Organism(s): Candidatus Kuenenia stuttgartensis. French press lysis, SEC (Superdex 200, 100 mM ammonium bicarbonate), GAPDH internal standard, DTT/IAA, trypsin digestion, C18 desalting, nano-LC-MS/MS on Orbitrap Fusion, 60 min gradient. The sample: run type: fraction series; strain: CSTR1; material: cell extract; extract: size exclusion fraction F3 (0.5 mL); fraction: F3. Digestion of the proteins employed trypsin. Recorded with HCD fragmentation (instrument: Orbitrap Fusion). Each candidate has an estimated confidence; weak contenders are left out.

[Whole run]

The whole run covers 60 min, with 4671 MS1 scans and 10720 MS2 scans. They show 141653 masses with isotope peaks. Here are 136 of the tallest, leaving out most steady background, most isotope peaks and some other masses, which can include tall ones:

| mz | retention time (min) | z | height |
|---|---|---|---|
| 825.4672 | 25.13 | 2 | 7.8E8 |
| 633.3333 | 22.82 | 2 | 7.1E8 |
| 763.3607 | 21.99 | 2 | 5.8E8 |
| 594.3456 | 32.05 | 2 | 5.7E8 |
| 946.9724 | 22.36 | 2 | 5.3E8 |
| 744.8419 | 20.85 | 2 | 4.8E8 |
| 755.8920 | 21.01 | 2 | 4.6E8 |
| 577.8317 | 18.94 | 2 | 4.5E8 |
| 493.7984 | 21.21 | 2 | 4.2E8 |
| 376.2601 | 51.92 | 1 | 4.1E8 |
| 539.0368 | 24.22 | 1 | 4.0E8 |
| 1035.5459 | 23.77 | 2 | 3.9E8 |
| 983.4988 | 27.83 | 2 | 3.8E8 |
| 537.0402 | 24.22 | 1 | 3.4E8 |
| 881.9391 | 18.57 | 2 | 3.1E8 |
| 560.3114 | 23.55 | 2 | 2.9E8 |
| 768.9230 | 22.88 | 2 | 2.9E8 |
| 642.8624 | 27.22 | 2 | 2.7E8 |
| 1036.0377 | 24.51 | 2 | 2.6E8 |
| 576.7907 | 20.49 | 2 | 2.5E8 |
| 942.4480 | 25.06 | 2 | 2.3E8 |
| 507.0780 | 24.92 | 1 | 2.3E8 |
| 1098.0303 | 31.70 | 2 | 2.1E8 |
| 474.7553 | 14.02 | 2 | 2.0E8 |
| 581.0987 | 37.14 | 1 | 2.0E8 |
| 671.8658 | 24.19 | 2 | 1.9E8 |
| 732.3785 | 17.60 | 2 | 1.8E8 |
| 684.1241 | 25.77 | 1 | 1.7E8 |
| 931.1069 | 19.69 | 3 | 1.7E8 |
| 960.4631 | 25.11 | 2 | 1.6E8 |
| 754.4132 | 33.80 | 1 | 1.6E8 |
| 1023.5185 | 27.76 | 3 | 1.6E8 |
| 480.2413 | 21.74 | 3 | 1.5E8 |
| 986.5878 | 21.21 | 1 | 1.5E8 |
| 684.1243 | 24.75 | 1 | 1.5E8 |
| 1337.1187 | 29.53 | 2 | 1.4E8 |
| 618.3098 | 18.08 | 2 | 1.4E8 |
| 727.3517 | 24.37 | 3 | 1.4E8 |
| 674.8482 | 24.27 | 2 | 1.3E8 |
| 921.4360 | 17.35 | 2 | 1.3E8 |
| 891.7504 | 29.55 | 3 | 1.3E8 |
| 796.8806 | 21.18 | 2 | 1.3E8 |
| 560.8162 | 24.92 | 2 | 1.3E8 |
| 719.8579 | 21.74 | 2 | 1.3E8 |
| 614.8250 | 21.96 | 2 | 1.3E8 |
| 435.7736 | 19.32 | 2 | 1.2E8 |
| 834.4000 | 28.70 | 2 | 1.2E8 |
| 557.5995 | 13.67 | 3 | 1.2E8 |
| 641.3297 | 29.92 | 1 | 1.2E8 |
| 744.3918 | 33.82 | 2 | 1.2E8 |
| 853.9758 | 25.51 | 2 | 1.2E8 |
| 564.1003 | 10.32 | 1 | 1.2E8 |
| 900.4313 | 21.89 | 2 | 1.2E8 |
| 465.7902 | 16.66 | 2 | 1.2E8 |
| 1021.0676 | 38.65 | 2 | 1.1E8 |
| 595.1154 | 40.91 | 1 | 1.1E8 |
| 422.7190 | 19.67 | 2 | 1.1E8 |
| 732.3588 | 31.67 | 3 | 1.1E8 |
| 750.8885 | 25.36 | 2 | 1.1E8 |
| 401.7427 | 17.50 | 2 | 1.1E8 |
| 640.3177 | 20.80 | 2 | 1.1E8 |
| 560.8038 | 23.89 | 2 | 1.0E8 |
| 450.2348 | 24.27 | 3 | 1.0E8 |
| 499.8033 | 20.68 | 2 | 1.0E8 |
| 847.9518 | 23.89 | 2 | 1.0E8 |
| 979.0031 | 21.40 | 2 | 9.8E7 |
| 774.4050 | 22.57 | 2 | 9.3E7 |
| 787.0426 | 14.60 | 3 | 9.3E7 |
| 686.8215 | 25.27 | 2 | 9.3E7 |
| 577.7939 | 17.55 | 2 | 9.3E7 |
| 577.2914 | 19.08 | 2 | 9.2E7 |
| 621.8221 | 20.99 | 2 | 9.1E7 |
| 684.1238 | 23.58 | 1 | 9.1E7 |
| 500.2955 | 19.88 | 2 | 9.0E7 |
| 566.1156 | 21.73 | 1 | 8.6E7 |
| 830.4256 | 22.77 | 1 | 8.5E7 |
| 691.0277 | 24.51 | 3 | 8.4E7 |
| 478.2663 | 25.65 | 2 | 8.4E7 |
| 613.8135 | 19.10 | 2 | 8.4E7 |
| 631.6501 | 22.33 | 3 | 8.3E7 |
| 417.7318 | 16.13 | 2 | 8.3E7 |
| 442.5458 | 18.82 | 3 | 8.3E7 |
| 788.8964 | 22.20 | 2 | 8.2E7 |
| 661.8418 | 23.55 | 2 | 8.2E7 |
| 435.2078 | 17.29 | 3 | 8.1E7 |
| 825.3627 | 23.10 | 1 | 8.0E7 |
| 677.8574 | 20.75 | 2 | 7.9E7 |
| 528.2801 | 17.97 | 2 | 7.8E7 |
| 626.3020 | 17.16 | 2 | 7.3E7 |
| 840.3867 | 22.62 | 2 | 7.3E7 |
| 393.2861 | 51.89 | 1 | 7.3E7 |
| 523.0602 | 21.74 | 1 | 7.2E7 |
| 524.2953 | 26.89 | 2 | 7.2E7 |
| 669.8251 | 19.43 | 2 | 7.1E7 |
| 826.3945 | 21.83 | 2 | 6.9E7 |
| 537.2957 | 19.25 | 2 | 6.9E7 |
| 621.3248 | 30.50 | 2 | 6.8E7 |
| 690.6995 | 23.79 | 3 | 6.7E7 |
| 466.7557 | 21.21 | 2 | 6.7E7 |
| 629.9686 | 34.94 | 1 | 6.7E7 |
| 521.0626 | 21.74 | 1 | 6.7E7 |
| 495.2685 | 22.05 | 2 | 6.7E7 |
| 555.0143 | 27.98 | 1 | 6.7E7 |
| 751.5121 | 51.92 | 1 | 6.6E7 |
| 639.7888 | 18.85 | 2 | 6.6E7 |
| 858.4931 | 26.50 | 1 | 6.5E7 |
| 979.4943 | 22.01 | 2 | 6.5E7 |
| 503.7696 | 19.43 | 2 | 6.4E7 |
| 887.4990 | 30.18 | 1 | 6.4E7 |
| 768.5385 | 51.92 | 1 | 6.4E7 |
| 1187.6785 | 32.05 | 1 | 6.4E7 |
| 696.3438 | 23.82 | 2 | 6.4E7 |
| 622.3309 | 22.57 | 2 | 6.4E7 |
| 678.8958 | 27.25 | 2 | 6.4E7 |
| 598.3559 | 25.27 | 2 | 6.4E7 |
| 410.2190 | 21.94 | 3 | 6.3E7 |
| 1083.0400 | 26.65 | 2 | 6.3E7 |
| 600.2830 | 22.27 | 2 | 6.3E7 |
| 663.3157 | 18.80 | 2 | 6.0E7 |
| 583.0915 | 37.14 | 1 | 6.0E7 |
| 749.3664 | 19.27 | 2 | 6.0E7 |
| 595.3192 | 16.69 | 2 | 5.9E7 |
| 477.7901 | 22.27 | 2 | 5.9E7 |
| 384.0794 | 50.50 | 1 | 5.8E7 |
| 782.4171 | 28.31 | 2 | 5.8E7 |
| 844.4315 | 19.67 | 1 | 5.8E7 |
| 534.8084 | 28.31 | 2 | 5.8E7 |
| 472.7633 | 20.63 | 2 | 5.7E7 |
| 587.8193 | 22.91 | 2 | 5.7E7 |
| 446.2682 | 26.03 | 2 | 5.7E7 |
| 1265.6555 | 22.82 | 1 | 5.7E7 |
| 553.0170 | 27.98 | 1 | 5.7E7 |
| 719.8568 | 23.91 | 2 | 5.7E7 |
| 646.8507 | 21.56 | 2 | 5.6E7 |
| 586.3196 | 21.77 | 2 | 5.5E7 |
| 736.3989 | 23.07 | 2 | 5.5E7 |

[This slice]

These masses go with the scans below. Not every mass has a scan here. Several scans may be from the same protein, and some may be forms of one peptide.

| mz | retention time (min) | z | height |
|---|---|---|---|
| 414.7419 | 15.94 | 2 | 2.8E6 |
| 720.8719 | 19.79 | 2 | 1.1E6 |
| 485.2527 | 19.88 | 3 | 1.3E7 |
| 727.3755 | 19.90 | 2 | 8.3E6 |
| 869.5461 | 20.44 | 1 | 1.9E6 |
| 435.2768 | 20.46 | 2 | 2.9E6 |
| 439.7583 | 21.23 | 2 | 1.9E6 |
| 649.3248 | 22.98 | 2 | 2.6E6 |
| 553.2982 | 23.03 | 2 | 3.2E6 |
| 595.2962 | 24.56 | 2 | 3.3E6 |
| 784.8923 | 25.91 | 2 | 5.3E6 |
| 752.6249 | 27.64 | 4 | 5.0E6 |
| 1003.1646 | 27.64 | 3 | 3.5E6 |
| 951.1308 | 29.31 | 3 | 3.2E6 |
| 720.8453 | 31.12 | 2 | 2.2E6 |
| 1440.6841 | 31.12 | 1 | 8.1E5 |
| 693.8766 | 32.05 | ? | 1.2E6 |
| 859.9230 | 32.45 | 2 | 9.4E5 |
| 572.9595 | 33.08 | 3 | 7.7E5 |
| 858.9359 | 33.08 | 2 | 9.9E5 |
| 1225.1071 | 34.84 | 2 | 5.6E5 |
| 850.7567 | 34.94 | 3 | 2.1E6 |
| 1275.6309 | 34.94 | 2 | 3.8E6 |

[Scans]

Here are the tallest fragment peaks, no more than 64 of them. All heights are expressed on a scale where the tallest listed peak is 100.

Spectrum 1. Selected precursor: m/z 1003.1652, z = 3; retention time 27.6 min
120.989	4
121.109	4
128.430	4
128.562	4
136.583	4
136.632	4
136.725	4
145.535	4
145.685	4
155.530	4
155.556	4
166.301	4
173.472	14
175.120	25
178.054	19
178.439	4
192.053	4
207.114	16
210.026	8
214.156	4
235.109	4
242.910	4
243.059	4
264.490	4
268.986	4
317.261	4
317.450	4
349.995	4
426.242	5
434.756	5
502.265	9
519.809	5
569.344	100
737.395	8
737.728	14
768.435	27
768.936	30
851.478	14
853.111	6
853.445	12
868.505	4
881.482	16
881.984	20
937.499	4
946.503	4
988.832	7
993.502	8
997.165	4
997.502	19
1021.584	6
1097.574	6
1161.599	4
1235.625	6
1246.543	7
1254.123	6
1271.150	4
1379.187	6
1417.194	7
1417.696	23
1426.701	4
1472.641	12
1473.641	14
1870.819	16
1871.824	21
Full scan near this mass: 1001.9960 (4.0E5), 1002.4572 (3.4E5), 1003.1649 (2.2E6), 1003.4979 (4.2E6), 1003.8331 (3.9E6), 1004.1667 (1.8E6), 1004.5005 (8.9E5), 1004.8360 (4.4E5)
Ion assignments: 175.12 (y1 +R), 502.27 (y4 +PTE), 868.51 (y7 +PLR), 434.76 (y7²⁺), 519.81 (y9²⁺ +GL), 569.34 (y10²⁺ +V), 768.44 (y14²⁺), 881.48 (y16²⁺ +PE), 235.11 (b2 +SF), 1246.54 (b10), 1472.64 (b12 +PE), 1870.82 (b16), 1417.19 (b25²⁺), 851.48 (y7-NH3), 426.24 (y7-NH3²⁺), 1021.58 (y9-NH3), 937.50 (y17-NH3²⁺), 1161.60 (y20-NH3²⁺), 207.11 (a2), 997.17 (parent-H2O³⁺), 997.50 (parent-NH3³⁺), 768.94 (y14²⁺ M+1), 881.98 (y16²⁺ M+1), 1417.70 (b25²⁺ M+1), 1473.64 (b12 M+1), 1871.82 (b16 M+1)
Best hit: SFSEAFEYREPEPSVDVGLPLRPTER
Confidence in the match: good
Source protein: C-type diheme-containing protein (KsCSTR_49500, Q1PVE1, Kuenenia stuttgartiensis)

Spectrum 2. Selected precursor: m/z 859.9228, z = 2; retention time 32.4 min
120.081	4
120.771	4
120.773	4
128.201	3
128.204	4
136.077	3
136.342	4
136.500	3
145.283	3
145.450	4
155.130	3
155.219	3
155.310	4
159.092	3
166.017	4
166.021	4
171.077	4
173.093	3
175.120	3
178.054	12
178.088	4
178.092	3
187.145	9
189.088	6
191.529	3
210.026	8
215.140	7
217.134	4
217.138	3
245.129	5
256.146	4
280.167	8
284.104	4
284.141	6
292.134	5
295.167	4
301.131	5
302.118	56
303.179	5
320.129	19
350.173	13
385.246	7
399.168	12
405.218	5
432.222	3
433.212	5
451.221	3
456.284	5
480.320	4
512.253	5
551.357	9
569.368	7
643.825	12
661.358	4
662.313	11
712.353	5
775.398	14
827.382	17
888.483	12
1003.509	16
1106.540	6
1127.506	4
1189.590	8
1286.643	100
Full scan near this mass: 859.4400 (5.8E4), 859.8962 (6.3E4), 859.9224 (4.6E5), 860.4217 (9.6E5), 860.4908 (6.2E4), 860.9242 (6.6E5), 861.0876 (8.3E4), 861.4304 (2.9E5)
Ion assignments: 175.12 (y1 +R), 303.18 (y2 +Q), 432.22 (y3 +E), 662.31 (y5 +TE), 775.40 (y6 +L), 888.48 (y7 +I), 1003.51 (y8 +D), 1189.59 (y9 +W), 1286.64 (y10 +P), 643.83 (y10²⁺), 189.09 (b2 +ST), 320.13 (b3 +M), 433.21 (b4 +I), 171.08 (b2-H2O), 302.12 (b3-H2O), 512.25 (b5-H2O), 292.13 (a3), 405.22 (a4), 187.15 (int. LT-CO), 215.14 (int. LT), 256.15 (int. PW-CO), 284.14 (int. PW), 399.17 (int. PWD), 159.09 (immonium W)
Best hit: STMIPWDILTEEQR
Confidence in the match: firm
Source protein: C-type diheme-containing protein (KsCSTR_49500, Q1PVE1, Kuenenia stuttgartiensis)

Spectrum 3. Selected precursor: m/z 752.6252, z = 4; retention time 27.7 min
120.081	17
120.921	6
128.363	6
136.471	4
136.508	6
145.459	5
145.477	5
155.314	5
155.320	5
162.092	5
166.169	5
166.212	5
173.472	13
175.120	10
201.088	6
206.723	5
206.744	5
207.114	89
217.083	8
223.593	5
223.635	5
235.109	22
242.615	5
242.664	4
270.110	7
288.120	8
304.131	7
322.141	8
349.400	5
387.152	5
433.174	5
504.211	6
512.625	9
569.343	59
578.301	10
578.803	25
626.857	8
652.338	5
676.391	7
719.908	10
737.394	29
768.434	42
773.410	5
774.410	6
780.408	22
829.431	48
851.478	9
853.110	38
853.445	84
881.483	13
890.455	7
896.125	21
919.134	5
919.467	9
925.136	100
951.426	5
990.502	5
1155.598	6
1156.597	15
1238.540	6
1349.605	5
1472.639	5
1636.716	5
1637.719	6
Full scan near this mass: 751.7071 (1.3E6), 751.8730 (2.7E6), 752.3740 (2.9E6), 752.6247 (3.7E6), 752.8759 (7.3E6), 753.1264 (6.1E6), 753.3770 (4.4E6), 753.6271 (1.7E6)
Same neutral mass as scan 1, at another charge and at about the same time. The peaks in common include scan 1's b2, b12, y1, y10²⁺, y14²⁺ and y16²⁺.
Ion assignments: 175.12 (y1 +R), 569.34 (y10²⁺), 626.86 (y11²⁺ +D), 676.39 (y12²⁺ +V), 719.91 (y13²⁺ +S), 768.43 (y14²⁺ +P), 512.63 (y14³⁺), 881.48 (y16²⁺ +PE), 737.39 (y19³⁺ +YRE), 780.41 (y20³⁺ +E), 829.43 (y21³⁺ +F), 853.11 (y22³⁺ +A), 896.13 (y23³⁺ +E), 925.14 (y24³⁺ +S), 235.11 (b2 +SF), 322.14 (b3 +S), 1472.64 (b12), 851.48 (y7-NH3), 304.13 (b3-H2O), 433.17 (b4-H2O), 504.21 (b5-H2O), 207.11 (a2), 201.09 (int. EA), 217.08 (int. SE), 270.11 (int. SEA-H2O), 288.12 (int. SEA), 120.08 (immonium F), 853.45 (y22³⁺ M+1)
Best hit: SFSEAFEYREPEPSVDVGLPLRPTER
Confidence in the match: firm
Source protein: C-type diheme-containing protein (KsCSTR_49500, Q1PVE1, Kuenenia stuttgartiensis)

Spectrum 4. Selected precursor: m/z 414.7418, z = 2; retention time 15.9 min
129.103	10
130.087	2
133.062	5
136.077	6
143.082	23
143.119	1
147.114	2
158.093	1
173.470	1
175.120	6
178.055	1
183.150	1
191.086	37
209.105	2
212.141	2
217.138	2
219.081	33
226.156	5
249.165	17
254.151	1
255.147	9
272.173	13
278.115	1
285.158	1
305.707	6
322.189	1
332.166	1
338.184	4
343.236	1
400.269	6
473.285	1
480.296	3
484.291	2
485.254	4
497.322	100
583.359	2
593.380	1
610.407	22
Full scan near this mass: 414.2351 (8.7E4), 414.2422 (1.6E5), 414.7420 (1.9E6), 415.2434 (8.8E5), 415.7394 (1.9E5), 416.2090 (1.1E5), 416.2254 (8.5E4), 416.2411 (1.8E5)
Ion assignments: 175.12 (y1 +R), 272.17 (y2 +P), 400.27 (y3 +K), 497.32 (y4 +P), 249.17 (y4²⁺), 610.41 (y5 +L), 305.71 (y5²⁺), 219.08 (b2 +SM), 332.17 (b3 +L), 158.09 (y1-NH3), 255.15 (y2-NH3), 480.30 (y4-NH3), 593.38 (y5-NH3), 191.09 (a2), 226.16 (int. PK)
Best hit: SMLPKPR
Confidence in the match: firm
Source protein: C-type diheme-containing protein (KsCSTR_49500, Q1PVE1, Kuenenia stuttgartiensis)

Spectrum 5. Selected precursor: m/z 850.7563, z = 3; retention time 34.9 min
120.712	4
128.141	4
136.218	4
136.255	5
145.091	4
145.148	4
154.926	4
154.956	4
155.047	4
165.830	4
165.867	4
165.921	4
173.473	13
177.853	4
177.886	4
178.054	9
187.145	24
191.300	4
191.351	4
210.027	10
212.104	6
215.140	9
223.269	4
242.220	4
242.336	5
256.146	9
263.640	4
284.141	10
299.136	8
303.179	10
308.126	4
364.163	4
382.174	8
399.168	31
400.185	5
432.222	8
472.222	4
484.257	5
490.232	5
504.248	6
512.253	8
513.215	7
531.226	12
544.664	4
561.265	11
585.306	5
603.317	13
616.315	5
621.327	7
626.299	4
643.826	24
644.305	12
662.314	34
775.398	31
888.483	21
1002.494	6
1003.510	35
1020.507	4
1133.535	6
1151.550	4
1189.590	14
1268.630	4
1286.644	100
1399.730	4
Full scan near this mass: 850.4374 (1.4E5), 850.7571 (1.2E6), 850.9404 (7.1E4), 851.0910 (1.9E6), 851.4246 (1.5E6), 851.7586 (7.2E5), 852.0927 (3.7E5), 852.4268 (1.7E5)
Compared with scan 2, this peptide measures about 831.42 Da heavier. The peaks in common include scan 2's y3, y5, y6, y7, y8, y9, y10 and y10²⁺. Shifted by that mass: scan 2's b2 to 1020.51 (b10 here), b3 to 1151.55 (b11 here).
Ion assignments: 303.18 (y2 +QR), 432.22 (y3 +E), 561.27 (y4 +E), 662.31 (y5 +T), 775.40 (y6 +L), 888.48 (y7 +I), 1003.51 (y8 +D), 1189.59 (y9 +W), 1286.64 (y10 +P), 643.83 (y10²⁺), 1399.73 (y11 +I), 215.14 (b2 +TI), 621.33 (b6), 1020.51 (b10), 1151.55 (b11 +M), 644.31 (y5-H2O), 1268.63 (y10-H2O), 504.25 (b5-H2O), 603.32 (b6-H2O), 1002.49 (b10-H2O), 1133.54 (b11-H2O), 187.15 (a2), 212.10 (int. PN), 256.15 (int. PW-CO), 284.14 (int. PW), 299.14 (int. PNS), 308.13 (int. SYG), 399.17 (int. PWD), 400.19 (int. PNST), 512.25 (int. IPWD), 531.23 (int. PNSTM)
Best hit: TISYGVPNSTMIPWDILTEEQR
Confidence in the match: firm
Source protein: C-type diheme-containing protein (KsCSTR_49500, Q1PVE1, Kuenenia stuttgartiensis)

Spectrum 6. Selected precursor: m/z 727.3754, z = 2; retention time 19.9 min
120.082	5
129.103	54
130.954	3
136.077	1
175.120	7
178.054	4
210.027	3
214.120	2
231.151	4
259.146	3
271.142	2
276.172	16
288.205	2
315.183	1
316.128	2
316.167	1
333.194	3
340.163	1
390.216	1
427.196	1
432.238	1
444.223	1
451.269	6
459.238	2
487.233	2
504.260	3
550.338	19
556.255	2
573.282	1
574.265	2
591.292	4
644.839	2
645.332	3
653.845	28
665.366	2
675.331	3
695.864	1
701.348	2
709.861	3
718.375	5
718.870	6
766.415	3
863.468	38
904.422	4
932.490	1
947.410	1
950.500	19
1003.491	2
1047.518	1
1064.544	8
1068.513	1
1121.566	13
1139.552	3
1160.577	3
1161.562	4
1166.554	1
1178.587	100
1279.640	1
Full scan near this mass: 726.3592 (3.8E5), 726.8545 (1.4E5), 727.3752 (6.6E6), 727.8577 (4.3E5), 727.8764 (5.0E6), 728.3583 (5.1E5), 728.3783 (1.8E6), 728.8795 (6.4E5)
Ion assignments: 175.12 (y1 +R), 288.21 (y2 +L), 451.27 (y3 +Y), 550.34 (y4 +V), 665.37 (y5 +D), 766.42 (y6 +T), 863.47 (y7 +P), 432.24 (y7²⁺), 950.50 (y8 +S), 1064.54 (y9 +N), 1121.57 (y10 +G), 1178.59 (y11 +G), 653.85 (y12²⁺ +K), 276.17 (b2 +FK), 333.19 (b3 +G), 390.22 (b4 +G), 504.26 (b5 +N), 591.29 (b6 +S), 904.42 (b9 +PTD), 1003.49 (b10 +V), 1166.55 (b11 +Y), 1279.64 (b12 +L), 932.49 (y8-H2O), 1047.52 (y9-NH3), 1160.58 (y11-H2O), 1161.56 (y11-NH3), 644.84 (y12-H2O²⁺), 645.33 (y12-NH3²⁺), 259.15 (b2-NH3), 315.18 (b3-H2O), 316.17 (b3-NH3), 487.23 (b5-NH3), 573.28 (b6-H2O), 574.27 (b6-NH3), 718.38 (parent-H2O²⁺), 718.87 (parent-NH3²⁺), 316.13 (int. GGNS), 120.08 (immonium F), 136.08 (immonium Y)
Best hit: FKGGNSPTDVYLR
Confidence in the match: firm
Source protein: C-type diheme-containing protein (KsCSTR_49500, Q1PVE1, Kuenenia stuttgartiensis)

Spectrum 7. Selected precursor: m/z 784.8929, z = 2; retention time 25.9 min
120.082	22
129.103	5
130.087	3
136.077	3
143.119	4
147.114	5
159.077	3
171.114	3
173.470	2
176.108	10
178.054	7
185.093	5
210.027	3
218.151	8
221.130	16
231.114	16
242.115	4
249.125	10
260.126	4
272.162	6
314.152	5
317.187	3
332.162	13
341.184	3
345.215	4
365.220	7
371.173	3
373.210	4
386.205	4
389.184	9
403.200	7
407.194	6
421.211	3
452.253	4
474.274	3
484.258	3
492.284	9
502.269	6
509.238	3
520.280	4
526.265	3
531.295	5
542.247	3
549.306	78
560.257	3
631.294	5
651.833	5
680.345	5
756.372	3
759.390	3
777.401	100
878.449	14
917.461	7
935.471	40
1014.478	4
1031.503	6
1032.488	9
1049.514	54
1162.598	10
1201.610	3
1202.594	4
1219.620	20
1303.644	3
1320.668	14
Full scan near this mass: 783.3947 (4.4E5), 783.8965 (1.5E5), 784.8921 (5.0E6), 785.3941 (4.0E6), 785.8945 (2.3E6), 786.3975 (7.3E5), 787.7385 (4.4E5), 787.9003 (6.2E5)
Ion assignments: 147.11 (y1 +K), 218.15 (y2 +A), 365.22 (y3 +F), 452.25 (y4 +S), 549.31 (y5 +P), 680.35 (y6 +M), 777.40 (y7 +P), 878.45 (y8 +T), 935.47 (y9 +G), 1049.51 (y10 +N), 1162.60 (y11 +L), 1219.62 (y12 +G), 1320.67 (y13 +T), 249.13 (b2 +FT), 407.19 (b4 +TG), 520.28 (b5 +L), 129.10 (y1-H2O), 130.09 (y1-NH3), 531.30 (y5-H2O), 759.39 (y7-H2O), 917.46 (y9-H2O), 1031.50 (y10-H2O), 1032.49 (y10-NH3), 1201.61 (y12-H2O), 1202.59 (y12-NH3), 1303.64 (y13-NH3), 651.83 (y13-H2O²⁺), 231.11 (b2-H2O), 332.16 (b3-H2O), 389.18 (b4-H2O), 502.27 (b5-H2O), 221.13 (a2), 492.28 (a5), 143.12 (int. GL-CO), 159.08 (int. TG), 171.11 (int. GL), 185.09 (int. PS), 242.12 (int. TTG-H2O), 260.13 (int. TTG), 272.16 (int. TGL), 373.21 (int. TTGL), 386.21 (int. TGLN), 403.20 (int. PSFA), 560.26 (int. PMPSF), 631.29 (int. PMPSFA), 120.08 (immonium F)
Best hit: FTTGLNGTPMPSFAK
Confidence in the match: firm
Source protein: C-type diheme-containing protein (KsCSTR_49500, Q1PVE1, Kuenenia stuttgartiensis)

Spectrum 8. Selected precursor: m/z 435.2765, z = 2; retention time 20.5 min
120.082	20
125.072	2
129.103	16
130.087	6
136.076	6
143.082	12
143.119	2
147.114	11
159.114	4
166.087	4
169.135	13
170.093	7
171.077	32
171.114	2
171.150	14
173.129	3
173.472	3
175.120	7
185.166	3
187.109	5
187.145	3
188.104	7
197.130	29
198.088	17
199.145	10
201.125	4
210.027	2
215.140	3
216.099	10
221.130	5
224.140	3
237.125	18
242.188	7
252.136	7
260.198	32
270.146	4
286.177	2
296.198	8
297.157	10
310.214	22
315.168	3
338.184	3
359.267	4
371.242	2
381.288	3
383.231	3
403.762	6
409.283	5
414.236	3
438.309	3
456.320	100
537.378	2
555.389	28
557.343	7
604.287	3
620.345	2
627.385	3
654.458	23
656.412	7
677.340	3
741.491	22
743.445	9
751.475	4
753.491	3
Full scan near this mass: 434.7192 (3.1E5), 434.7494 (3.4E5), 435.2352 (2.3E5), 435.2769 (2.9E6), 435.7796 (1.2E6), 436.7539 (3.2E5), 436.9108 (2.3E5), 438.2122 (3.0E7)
Ion assignments: 147.11 (y1 +K), 260.20 (y2 +L), 359.27 (y3 +V), 456.32 (y4 +P), 555.39 (y5 +V), 654.46 (y6 +V), 741.49 (y7 +S), 216.10 (b2 +[Carbamidomethyl]-AS), 315.17 (b3 +V), 414.24 (b4 +V), 129.10 (y1-H2O), 130.09 (y1-NH3), 242.19 (y2-H2O), 438.31 (y4-H2O), 198.09 (b2-H2O), 297.16 (b3-H2O), 188.10 (a2), 159.11 (int. SV-CO), 169.14 (int. VP-CO), 171.15 (int. VV-CO), 187.11 (int. SV), 197.13 (int. VP), 199.15 (int. VV), 286.18 (int. SVV), 296.20 (int. VVP), 310.21 (int. PVL), 383.23 (int. SVVP), 409.28 (int. VPVL)
Best hit: [Carbamidomethyl]-ASVVPVLK
Confidence in the match: good
Source protein: C-type diheme-containing protein (KsCSTR_49500, Q1PVE1, Kuenenia stuttgartiensis)

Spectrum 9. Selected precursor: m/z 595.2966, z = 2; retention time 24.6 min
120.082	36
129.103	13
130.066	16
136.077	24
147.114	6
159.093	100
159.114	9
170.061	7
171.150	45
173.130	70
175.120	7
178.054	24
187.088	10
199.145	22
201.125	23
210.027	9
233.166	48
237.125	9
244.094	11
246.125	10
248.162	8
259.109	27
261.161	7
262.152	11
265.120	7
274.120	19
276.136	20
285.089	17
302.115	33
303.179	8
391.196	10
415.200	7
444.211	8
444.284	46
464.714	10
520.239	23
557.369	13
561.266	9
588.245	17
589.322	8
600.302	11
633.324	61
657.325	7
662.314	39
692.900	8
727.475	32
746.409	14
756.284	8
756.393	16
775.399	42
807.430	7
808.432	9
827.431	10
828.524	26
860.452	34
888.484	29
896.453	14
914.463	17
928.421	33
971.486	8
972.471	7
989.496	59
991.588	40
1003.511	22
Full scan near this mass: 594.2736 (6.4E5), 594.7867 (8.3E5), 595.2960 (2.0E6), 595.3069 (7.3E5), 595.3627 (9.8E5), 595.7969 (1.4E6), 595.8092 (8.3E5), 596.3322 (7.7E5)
Against scan 2, the neutral mass is about 529.25 Da lighter. Recurring here: that scan's y1, y2, y5, y6, y7 and y8.
Ion assignments: 175.12 (y1 +R), 303.18 (y2 +Q), 561.27 (y4 +EE), 662.31 (y5 +T), 775.40 (y6 +L), 888.48 (y7 +I), 1003.51 (y8 +D), 302.12 (b2 +WD), 415.20 (b3 +I), 274.12 (a2), 159.09 (immonium W)
Best hit: WDILTEEQR
Confidence in the match: firm
Source protein: C-type diheme-containing protein (KsCSTR_49500, Q1PVE1, Kuenenia stuttgartiensis)

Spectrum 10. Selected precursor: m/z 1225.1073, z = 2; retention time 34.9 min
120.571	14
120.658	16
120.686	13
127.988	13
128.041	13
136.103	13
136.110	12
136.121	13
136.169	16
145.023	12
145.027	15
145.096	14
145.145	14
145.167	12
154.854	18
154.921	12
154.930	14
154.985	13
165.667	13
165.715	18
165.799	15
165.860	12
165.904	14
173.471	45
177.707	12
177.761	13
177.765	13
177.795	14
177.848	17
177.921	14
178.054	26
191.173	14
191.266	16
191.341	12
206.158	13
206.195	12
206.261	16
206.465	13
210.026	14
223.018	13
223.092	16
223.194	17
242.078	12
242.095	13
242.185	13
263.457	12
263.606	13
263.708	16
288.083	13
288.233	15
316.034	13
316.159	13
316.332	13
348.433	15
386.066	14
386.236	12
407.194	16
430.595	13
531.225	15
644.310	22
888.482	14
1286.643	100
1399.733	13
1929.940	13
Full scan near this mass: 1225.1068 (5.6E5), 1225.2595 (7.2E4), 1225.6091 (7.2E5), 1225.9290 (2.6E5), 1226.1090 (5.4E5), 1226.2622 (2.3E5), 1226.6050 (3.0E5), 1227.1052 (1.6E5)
Against scan 5, this peptide measures about 101.05 Da lighter. The peaks in common include that scan's y7, y10 and y11.
Ion assignments: 888.48 (y7), 1286.64 (y10 +PWD), 1399.73 (y11 +I), 1929.94 (y16), 644.31 (y5-H2O)
Best hit: ISYGVPNSTMIPWDILTEEQR
Confidence in the match: tentative
Source protein: C-type diheme-containing protein (KsCSTR_49500, Q1PVE1, Kuenenia stuttgartiensis), if the peptide is right

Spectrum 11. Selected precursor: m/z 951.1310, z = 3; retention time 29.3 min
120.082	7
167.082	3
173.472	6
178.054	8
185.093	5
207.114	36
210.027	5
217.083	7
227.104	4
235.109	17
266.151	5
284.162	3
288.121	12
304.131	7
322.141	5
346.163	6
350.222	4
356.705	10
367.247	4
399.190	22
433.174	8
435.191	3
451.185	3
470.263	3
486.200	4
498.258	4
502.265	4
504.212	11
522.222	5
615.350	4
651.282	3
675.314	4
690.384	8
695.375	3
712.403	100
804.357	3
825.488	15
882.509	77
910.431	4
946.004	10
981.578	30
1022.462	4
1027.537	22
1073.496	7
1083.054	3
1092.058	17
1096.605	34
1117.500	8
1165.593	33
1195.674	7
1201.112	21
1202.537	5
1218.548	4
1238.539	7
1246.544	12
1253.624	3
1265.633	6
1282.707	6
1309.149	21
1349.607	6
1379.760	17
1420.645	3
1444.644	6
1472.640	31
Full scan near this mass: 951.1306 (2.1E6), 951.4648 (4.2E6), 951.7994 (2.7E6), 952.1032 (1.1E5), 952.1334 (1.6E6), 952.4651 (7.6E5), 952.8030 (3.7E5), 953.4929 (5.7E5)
Compared with scan 3, the neutral mass is about 156.10 Da lighter. The peaks in common include scan 3's b2, b3 and b12. Shifted by that mass, divided by the ion's charge: scan 3's y14²⁺ to 690.38 (y13²⁺ here).
Ion assignments: 346.16 (y3 +PTE), 502.27 (y4 +R), 615.35 (y5 +L), 712.40 (y6 +P), 356.71 (y6²⁺), 825.49 (y7 +L), 882.51 (y8 +G), 981.58 (y9 +V), 1096.61 (y10 +D), 1195.67 (y11 +V), 1282.71 (y12 +S), 1379.76 (y13 +P), 690.38 (y13²⁺), 946.00 (y17²⁺), 1027.54 (y18²⁺ +Y), 1092.06 (y19²⁺ +E), 1165.59 (y20²⁺ +F), 1201.11 (y21²⁺ +A), 1265.63 (y22²⁺ +E), 1309.15 (y23²⁺ +S), 235.11 (b2 +SF), 322.14 (b3 +S), 451.19 (b4 +E), 522.22 (b5 +A), 1117.50 (b9), 1246.54 (b10 +E), 1472.64 (b12 +PE), 1253.62 (b22²⁺), 695.38 (y6-NH3), 1083.05 (y19-H2O²⁺), 304.13 (b3-H2O), 433.17 (b4-H2O), 504.21 (b5-H2O), 651.28 (b6-H2O), 207.11 (a2), 1218.55 (a10), 1444.64 (a12), 167.08 (int. PS-H2O), 185.09 (int. PS), 217.08 (int. SE), 227.10 (int. EP), 266.15 (int. PSV-H2O), 284.16 (int. PSV), 288.12 (int. SEA), 367.25 (int. PLR), 399.19 (int. PSVD), 435.19 (int. FSEA), 498.26 (int. PSVDV), 120.08 (immonium F)
Best hit: SFSEAFEYREPEPSVDVGLPLRPTE
Confidence in the match: firm
Source protein: C-type diheme-containing protein (KsCSTR_49500, Q1PVE1, Kuenenia stuttgartiensis)

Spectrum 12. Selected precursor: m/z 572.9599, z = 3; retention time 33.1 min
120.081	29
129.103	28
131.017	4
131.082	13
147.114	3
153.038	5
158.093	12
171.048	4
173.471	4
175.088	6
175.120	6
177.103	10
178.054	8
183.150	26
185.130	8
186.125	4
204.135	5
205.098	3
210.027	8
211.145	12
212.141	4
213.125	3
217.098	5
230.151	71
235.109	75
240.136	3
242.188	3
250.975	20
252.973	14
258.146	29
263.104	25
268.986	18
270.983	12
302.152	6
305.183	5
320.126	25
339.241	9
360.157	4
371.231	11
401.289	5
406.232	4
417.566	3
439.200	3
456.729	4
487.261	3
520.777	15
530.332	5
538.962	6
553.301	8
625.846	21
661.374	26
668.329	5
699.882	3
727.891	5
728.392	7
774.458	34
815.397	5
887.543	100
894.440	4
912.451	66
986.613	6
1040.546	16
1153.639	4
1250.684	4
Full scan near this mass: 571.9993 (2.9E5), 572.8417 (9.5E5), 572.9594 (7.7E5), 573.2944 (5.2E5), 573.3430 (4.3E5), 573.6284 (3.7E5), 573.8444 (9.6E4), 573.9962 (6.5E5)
Ion assignments: 147.11 (y1 +K), 204.14 (y2 +G), 305.18 (y3 +T), 406.23 (y4 +T), 553.30 (y5 +F), 668.33 (y6 +D), 815.40 (y7 +F), 912.45 (y8 +P), 456.73 (y8²⁺), 1040.55 (y9 +K), 520.78 (y9²⁺), 1153.64 (y10 +I), 1250.68 (y11 +P), 625.85 (y11²⁺), 727.89 (y13²⁺ +GF), 263.10 (b2 +DF), 320.13 (b3 +G), 129.10 (y1-H2O), 186.13 (y2-H2O), 894.44 (y8-H2O), 235.11 (a2), 302.15 (int. GFP), 339.24 (int. PIK), 360.16 (int. PFD), 120.08 (immonium F), 728.39 (y13²⁺ M+1)
Best hit: DFGFPIKPFDFTTGK
Confidence in the match: firm
Source protein: C-type diheme-containing protein (KsCSTR_49500, Q1PVE1, Kuenenia stuttgartiensis)

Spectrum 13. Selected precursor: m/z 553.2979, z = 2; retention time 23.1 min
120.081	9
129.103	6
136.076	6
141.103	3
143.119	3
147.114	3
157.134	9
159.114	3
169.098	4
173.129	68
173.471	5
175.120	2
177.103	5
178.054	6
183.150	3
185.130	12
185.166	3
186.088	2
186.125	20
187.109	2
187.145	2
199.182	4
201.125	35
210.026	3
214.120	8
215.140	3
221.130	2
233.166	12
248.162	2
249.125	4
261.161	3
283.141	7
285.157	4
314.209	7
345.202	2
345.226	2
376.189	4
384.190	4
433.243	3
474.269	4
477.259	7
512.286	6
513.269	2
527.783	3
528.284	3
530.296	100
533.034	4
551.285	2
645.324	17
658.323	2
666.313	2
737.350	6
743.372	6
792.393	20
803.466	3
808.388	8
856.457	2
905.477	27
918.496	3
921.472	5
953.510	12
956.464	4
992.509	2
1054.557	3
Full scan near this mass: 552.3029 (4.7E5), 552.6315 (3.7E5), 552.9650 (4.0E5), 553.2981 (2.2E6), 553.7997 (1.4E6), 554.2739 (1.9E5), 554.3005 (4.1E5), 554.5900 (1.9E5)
Ion assignments: 147.11 (y1 +K), 551.29 (y4 +FEQ), 666.31 (y5 +D), 737.35 (y6 +A), 808.39 (y7 +A), 921.47 (y8 +L), 992.51 (y9 +A), 185.13 (b2 +LA), 129.10 (y1-H2O), 157.13 (a2), 120.08 (immonium F)
Best hit: LALAADFEQK
Confidence in the match: good
Source protein: DUF2130 domain-containing protein (KsCSTR_37550, A0A2C9CJK6, Kuenenia stuttgartiensis)

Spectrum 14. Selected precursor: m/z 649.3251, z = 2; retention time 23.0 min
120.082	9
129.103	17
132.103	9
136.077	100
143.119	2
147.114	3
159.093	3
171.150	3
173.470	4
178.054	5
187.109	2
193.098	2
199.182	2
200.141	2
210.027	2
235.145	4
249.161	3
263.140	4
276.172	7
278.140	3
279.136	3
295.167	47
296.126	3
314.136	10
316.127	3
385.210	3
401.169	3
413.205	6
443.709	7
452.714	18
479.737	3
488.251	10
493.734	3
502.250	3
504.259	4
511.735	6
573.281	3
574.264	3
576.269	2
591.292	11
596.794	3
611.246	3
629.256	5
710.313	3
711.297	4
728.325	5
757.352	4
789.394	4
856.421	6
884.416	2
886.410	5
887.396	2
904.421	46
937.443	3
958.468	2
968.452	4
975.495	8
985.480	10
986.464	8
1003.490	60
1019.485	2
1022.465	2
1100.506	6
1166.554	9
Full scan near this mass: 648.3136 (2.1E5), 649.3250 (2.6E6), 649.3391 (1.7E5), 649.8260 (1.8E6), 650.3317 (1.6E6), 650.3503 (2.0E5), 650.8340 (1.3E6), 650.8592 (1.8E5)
Relative to scan 6, this peptide measures about 156.10 Da lighter. The peaks in common include scan 6's b2, b5, b6, b9, b10 and b11. Shifted by that mass: scan 6's y2 to 132.10 (y1 here), y3 to 295.17 (y2 here).
Ion assignments: 132.10 (y1 +L), 295.17 (y2 +Y), 276.17 (b2 +FK), 504.26 (b5 +GGN), 591.29 (b6 +S), 789.39 (b8 +PT), 904.42 (b9 +D), 452.71 (b9²⁺), 1003.49 (b10 +V), 502.25 (b10²⁺), 1166.55 (b11 +Y), 573.28 (b6-H2O), 574.26 (b6-NH3), 886.41 (b9-H2O), 887.40 (b9-NH3), 443.71 (b9-H2O²⁺), 985.48 (b10-H2O), 986.46 (b10-NH3), 493.73 (b10-NH3²⁺), 975.50 (a10), 235.15 (int. VY-CO), 263.14 (int. VY), 296.13 (int. PTD-H2O), 314.14 (int. PTD), 316.13 (int. GGNS), 401.17 (int. SPTD), 413.21 (int. PTDV), 576.27 (int. PTDVY), 120.08 (immonium F), 136.08 (immonium Y)
Best hit: FKGGNSPTDVYL
Confidence in the match: good
Source protein: C-type diheme-containing protein (KsCSTR_49500, Q1PVE1, Kuenenia stuttgartiensis)

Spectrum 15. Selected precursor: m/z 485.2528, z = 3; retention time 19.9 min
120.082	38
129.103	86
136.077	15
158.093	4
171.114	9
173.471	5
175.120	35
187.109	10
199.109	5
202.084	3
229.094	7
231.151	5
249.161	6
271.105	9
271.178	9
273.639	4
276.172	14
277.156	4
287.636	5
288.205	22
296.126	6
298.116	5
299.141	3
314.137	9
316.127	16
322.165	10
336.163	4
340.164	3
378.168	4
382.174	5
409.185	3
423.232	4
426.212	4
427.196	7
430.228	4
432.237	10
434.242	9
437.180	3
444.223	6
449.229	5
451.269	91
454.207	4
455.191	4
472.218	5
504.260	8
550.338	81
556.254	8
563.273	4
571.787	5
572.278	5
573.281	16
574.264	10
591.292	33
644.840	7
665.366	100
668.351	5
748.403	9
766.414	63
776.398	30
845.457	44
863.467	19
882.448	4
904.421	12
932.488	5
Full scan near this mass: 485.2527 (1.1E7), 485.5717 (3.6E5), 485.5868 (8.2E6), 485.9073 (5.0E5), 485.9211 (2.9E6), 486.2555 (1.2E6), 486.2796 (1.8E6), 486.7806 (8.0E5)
The same neutral mass as scan 6, in a different charge state and at about the same time. Shared peaks include scan 6's y1, y2, y3, y4, y5, y6, y7 and y7²⁺.
Ion assignments: 175.12 (y1 +R), 288.21 (y2 +L), 451.27 (y3 +Y), 550.34 (y4 +V), 665.37 (y5 +D), 766.41 (y6 +T), 863.47 (y7 +P), 432.24 (y7²⁺), 276.17 (b2 +FK), 504.26 (b5 +GGN), 591.29 (b6 +S), 904.42 (b9 +PTD), 158.09 (y1-NH3), 271.18 (y2-NH3), 434.24 (y3-NH3), 748.40 (y6-H2O), 845.46 (y7-H2O), 423.23 (y7-H2O²⁺), 932.49 (y8-H2O), 644.84 (y12-H2O²⁺), 573.28 (b6-H2O), 574.26 (b6-NH3), 287.64 (b6-NH3²⁺), 336.16 (b7-NH3²⁺), 171.11 (int. PT-CO), 199.11 (int. PT), 202.08 (int. NS), 229.09 (int. GGN), 249.16 (int. YL-CO), 277.16 (int. YL), 296.13 (int. PTD-H2O), 314.14 (int. PTD), 316.13 (int. GGNS), 378.17 (int. DVY), 120.08 (immonium F), 136.08 (immonium Y)
Best hit: FKGGNSPTDVYLR
Confidence in the match: firm
Source protein: C-type diheme-containing protein (KsCSTR_49500, Q1PVE1, Kuenenia stuttgartiensis)

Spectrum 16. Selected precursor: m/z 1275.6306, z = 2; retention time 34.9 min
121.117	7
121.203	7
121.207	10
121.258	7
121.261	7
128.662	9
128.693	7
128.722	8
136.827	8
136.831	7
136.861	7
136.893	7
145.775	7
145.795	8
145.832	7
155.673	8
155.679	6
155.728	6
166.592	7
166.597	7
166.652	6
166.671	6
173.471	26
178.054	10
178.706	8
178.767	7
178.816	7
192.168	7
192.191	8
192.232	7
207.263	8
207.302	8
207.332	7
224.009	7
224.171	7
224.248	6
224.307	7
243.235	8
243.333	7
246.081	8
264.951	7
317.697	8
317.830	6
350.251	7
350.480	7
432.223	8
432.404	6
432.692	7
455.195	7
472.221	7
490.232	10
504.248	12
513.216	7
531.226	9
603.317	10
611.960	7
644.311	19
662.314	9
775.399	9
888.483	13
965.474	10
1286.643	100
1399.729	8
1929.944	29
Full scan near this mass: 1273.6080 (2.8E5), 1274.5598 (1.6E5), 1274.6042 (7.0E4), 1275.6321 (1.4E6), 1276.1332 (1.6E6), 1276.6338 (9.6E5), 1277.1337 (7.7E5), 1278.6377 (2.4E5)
The same neutral mass as scan 5, in a different charge state and at about the same time. Recurring here: that scan's y3, y5, y6, y7, y10 and y11.
Ion assignments: 432.22 (y3 +EQR), 662.31 (y5 +TE), 775.40 (y6 +L), 888.48 (y7 +I), 1286.64 (y10 +PWD), 1399.73 (y11 +I), 1929.94 (y16), 965.47 (y16²⁺), 504.25 (b5-H2O), 603.32 (b6-H2O), 531.23 (int. PNSTM), 644.31 (int. PNSTMI)
Best hit: TISYGVPNSTMIPWDILTEEQR
Confidence in the match: good
Source protein: C-type diheme-containing protein (KsCSTR_49500, Q1PVE1, Kuenenia stuttgartiensis)

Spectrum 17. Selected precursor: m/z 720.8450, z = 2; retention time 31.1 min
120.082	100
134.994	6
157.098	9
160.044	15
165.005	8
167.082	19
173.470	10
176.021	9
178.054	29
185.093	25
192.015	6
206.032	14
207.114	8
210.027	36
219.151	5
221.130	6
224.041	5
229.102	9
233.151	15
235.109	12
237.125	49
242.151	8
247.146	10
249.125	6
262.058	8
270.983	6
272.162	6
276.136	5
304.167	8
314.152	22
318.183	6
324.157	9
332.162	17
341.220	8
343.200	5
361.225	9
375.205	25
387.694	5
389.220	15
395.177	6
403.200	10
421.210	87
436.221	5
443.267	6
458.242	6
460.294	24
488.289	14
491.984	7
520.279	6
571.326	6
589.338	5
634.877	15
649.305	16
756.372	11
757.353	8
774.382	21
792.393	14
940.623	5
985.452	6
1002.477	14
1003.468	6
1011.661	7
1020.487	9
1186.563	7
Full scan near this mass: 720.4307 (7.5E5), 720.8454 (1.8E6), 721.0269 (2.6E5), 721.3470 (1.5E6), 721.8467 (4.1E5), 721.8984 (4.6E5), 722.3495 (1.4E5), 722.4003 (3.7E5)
Relative to scan 7, the neutral mass is about 128.10 Da lighter. Shared peaks include scan 7's b2 and b5. Shifted by that mass: that scan's y3 to 237.13 (y2 here), y4 to 324.16 (y3 here), y5 to 421.21 (y4 here), y7 to 649.31 (y6 here).
Ion assignments: 237.13 (y2 +FA), 324.16 (y3 +S), 421.21 (y4 +P), 649.31 (y6 +PM), 249.13 (b2 +FT), 520.28 (b5 +TGL), 792.39 (b8 +NGT), 1020.49 (b10 +PM), 403.20 (y4-H2O), 332.16 (b3-H2O), 774.38 (b8-H2O), 1002.48 (b10-H2O), 1003.47 (b10-NH3), 1186.56 (b12-H2O), 221.13 (a2), 157.10 (int. PS-CO), 167.08 (int. PS-H2O), 185.09 (int. PS), 207.11 (int. SF-CO), 229.10 (int. PM), 235.11 (int. SF), 272.16 (int. TGL), 120.08 (immonium F)
Best hit: FTTGLNGTPMPSFA
Confidence in the match: good
Source protein: C-type diheme-containing protein (KsCSTR_49500, Q1PVE1, Kuenenia stuttgartiensis)

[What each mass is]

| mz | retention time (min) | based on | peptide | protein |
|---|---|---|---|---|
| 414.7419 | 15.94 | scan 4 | SMLPKPR | C-type diheme-containing protein (Q1PVE1) |
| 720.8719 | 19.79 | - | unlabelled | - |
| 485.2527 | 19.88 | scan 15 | FKGGNSPTDVYLR | C-type diheme-containing protein (Q1PVE1) |
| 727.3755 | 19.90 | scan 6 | FKGGNSPTDVYLR | C-type diheme-containing protein (Q1PVE1) |
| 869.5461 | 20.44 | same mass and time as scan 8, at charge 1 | [Carbamidomethyl]-ASVVPVLK | C-type diheme-containing protein (Q1PVE1) |
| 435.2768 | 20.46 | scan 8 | [Carbamidomethyl]-ASVVPVLK | C-type diheme-containing protein (Q1PVE1) |
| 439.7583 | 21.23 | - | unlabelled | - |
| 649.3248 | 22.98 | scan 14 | FKGGNSPTDVYL | C-type diheme-containing protein (Q1PVE1) |
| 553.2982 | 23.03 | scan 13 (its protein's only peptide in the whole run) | LALAADFEQK | DUF2130 domain-containing protein (A0A2C9CJK6) (rests on one peptide) |
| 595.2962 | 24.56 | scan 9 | WDILTEEQR | C-type diheme-containing protein (Q1PVE1) |
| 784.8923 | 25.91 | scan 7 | FTTGLNGTPMPSFAK | C-type diheme-containing protein (Q1PVE1) |
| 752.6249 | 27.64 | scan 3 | SFSEAFEYREPEPSVDVGLPLRPTER | C-type diheme-containing protein (Q1PVE1) |
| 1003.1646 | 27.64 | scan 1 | SFSEAFEYREPEPSVDVGLPLRPTER | C-type diheme-containing protein (Q1PVE1) |
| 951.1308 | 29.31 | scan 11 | SFSEAFEYREPEPSVDVGLPLRPTE | C-type diheme-containing protein (Q1PVE1) |
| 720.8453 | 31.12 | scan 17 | FTTGLNGTPMPSFA | C-type diheme-containing protein (Q1PVE1) |
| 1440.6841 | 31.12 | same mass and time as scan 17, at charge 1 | FTTGLNGTPMPSFA | C-type diheme-containing protein (Q1PVE1) |
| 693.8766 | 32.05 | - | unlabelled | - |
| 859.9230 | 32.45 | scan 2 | STMIPWDILTEEQR | C-type diheme-containing protein (Q1PVE1) |
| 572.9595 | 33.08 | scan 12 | DFGFPIKPFDFTTGK | C-type diheme-containing protein (Q1PVE1) |
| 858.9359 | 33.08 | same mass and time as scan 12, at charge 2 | DFGFPIKPFDFTTGK | C-type diheme-containing protein (Q1PVE1) |
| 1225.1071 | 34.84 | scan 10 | ISYGVPNSTMIPWDILTEEQR (uncertain) | C-type diheme-containing protein (Q1PVE1), if the peptide is right |
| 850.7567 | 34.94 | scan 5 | TISYGVPNSTMIPWDILTEEQR | C-type diheme-containing protein (Q1PVE1) |
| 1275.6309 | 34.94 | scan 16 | TISYGVPNSTMIPWDILTEEQR | C-type diheme-containing protein (Q1PVE1) |

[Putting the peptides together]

- Scans 1, 2, 3, 4, 5, 6, 7, 8, 9, 11, 12, 14, 15, 16 and 17: 12 peptides of C-type diheme-containing protein (KsCSTR_49500, Q1PVE1, Kuenenia stuttgartiensis). These scans cover residues 70-76, 102-157 and 193-235 of its 260 residues. Scan 10 may belong here too.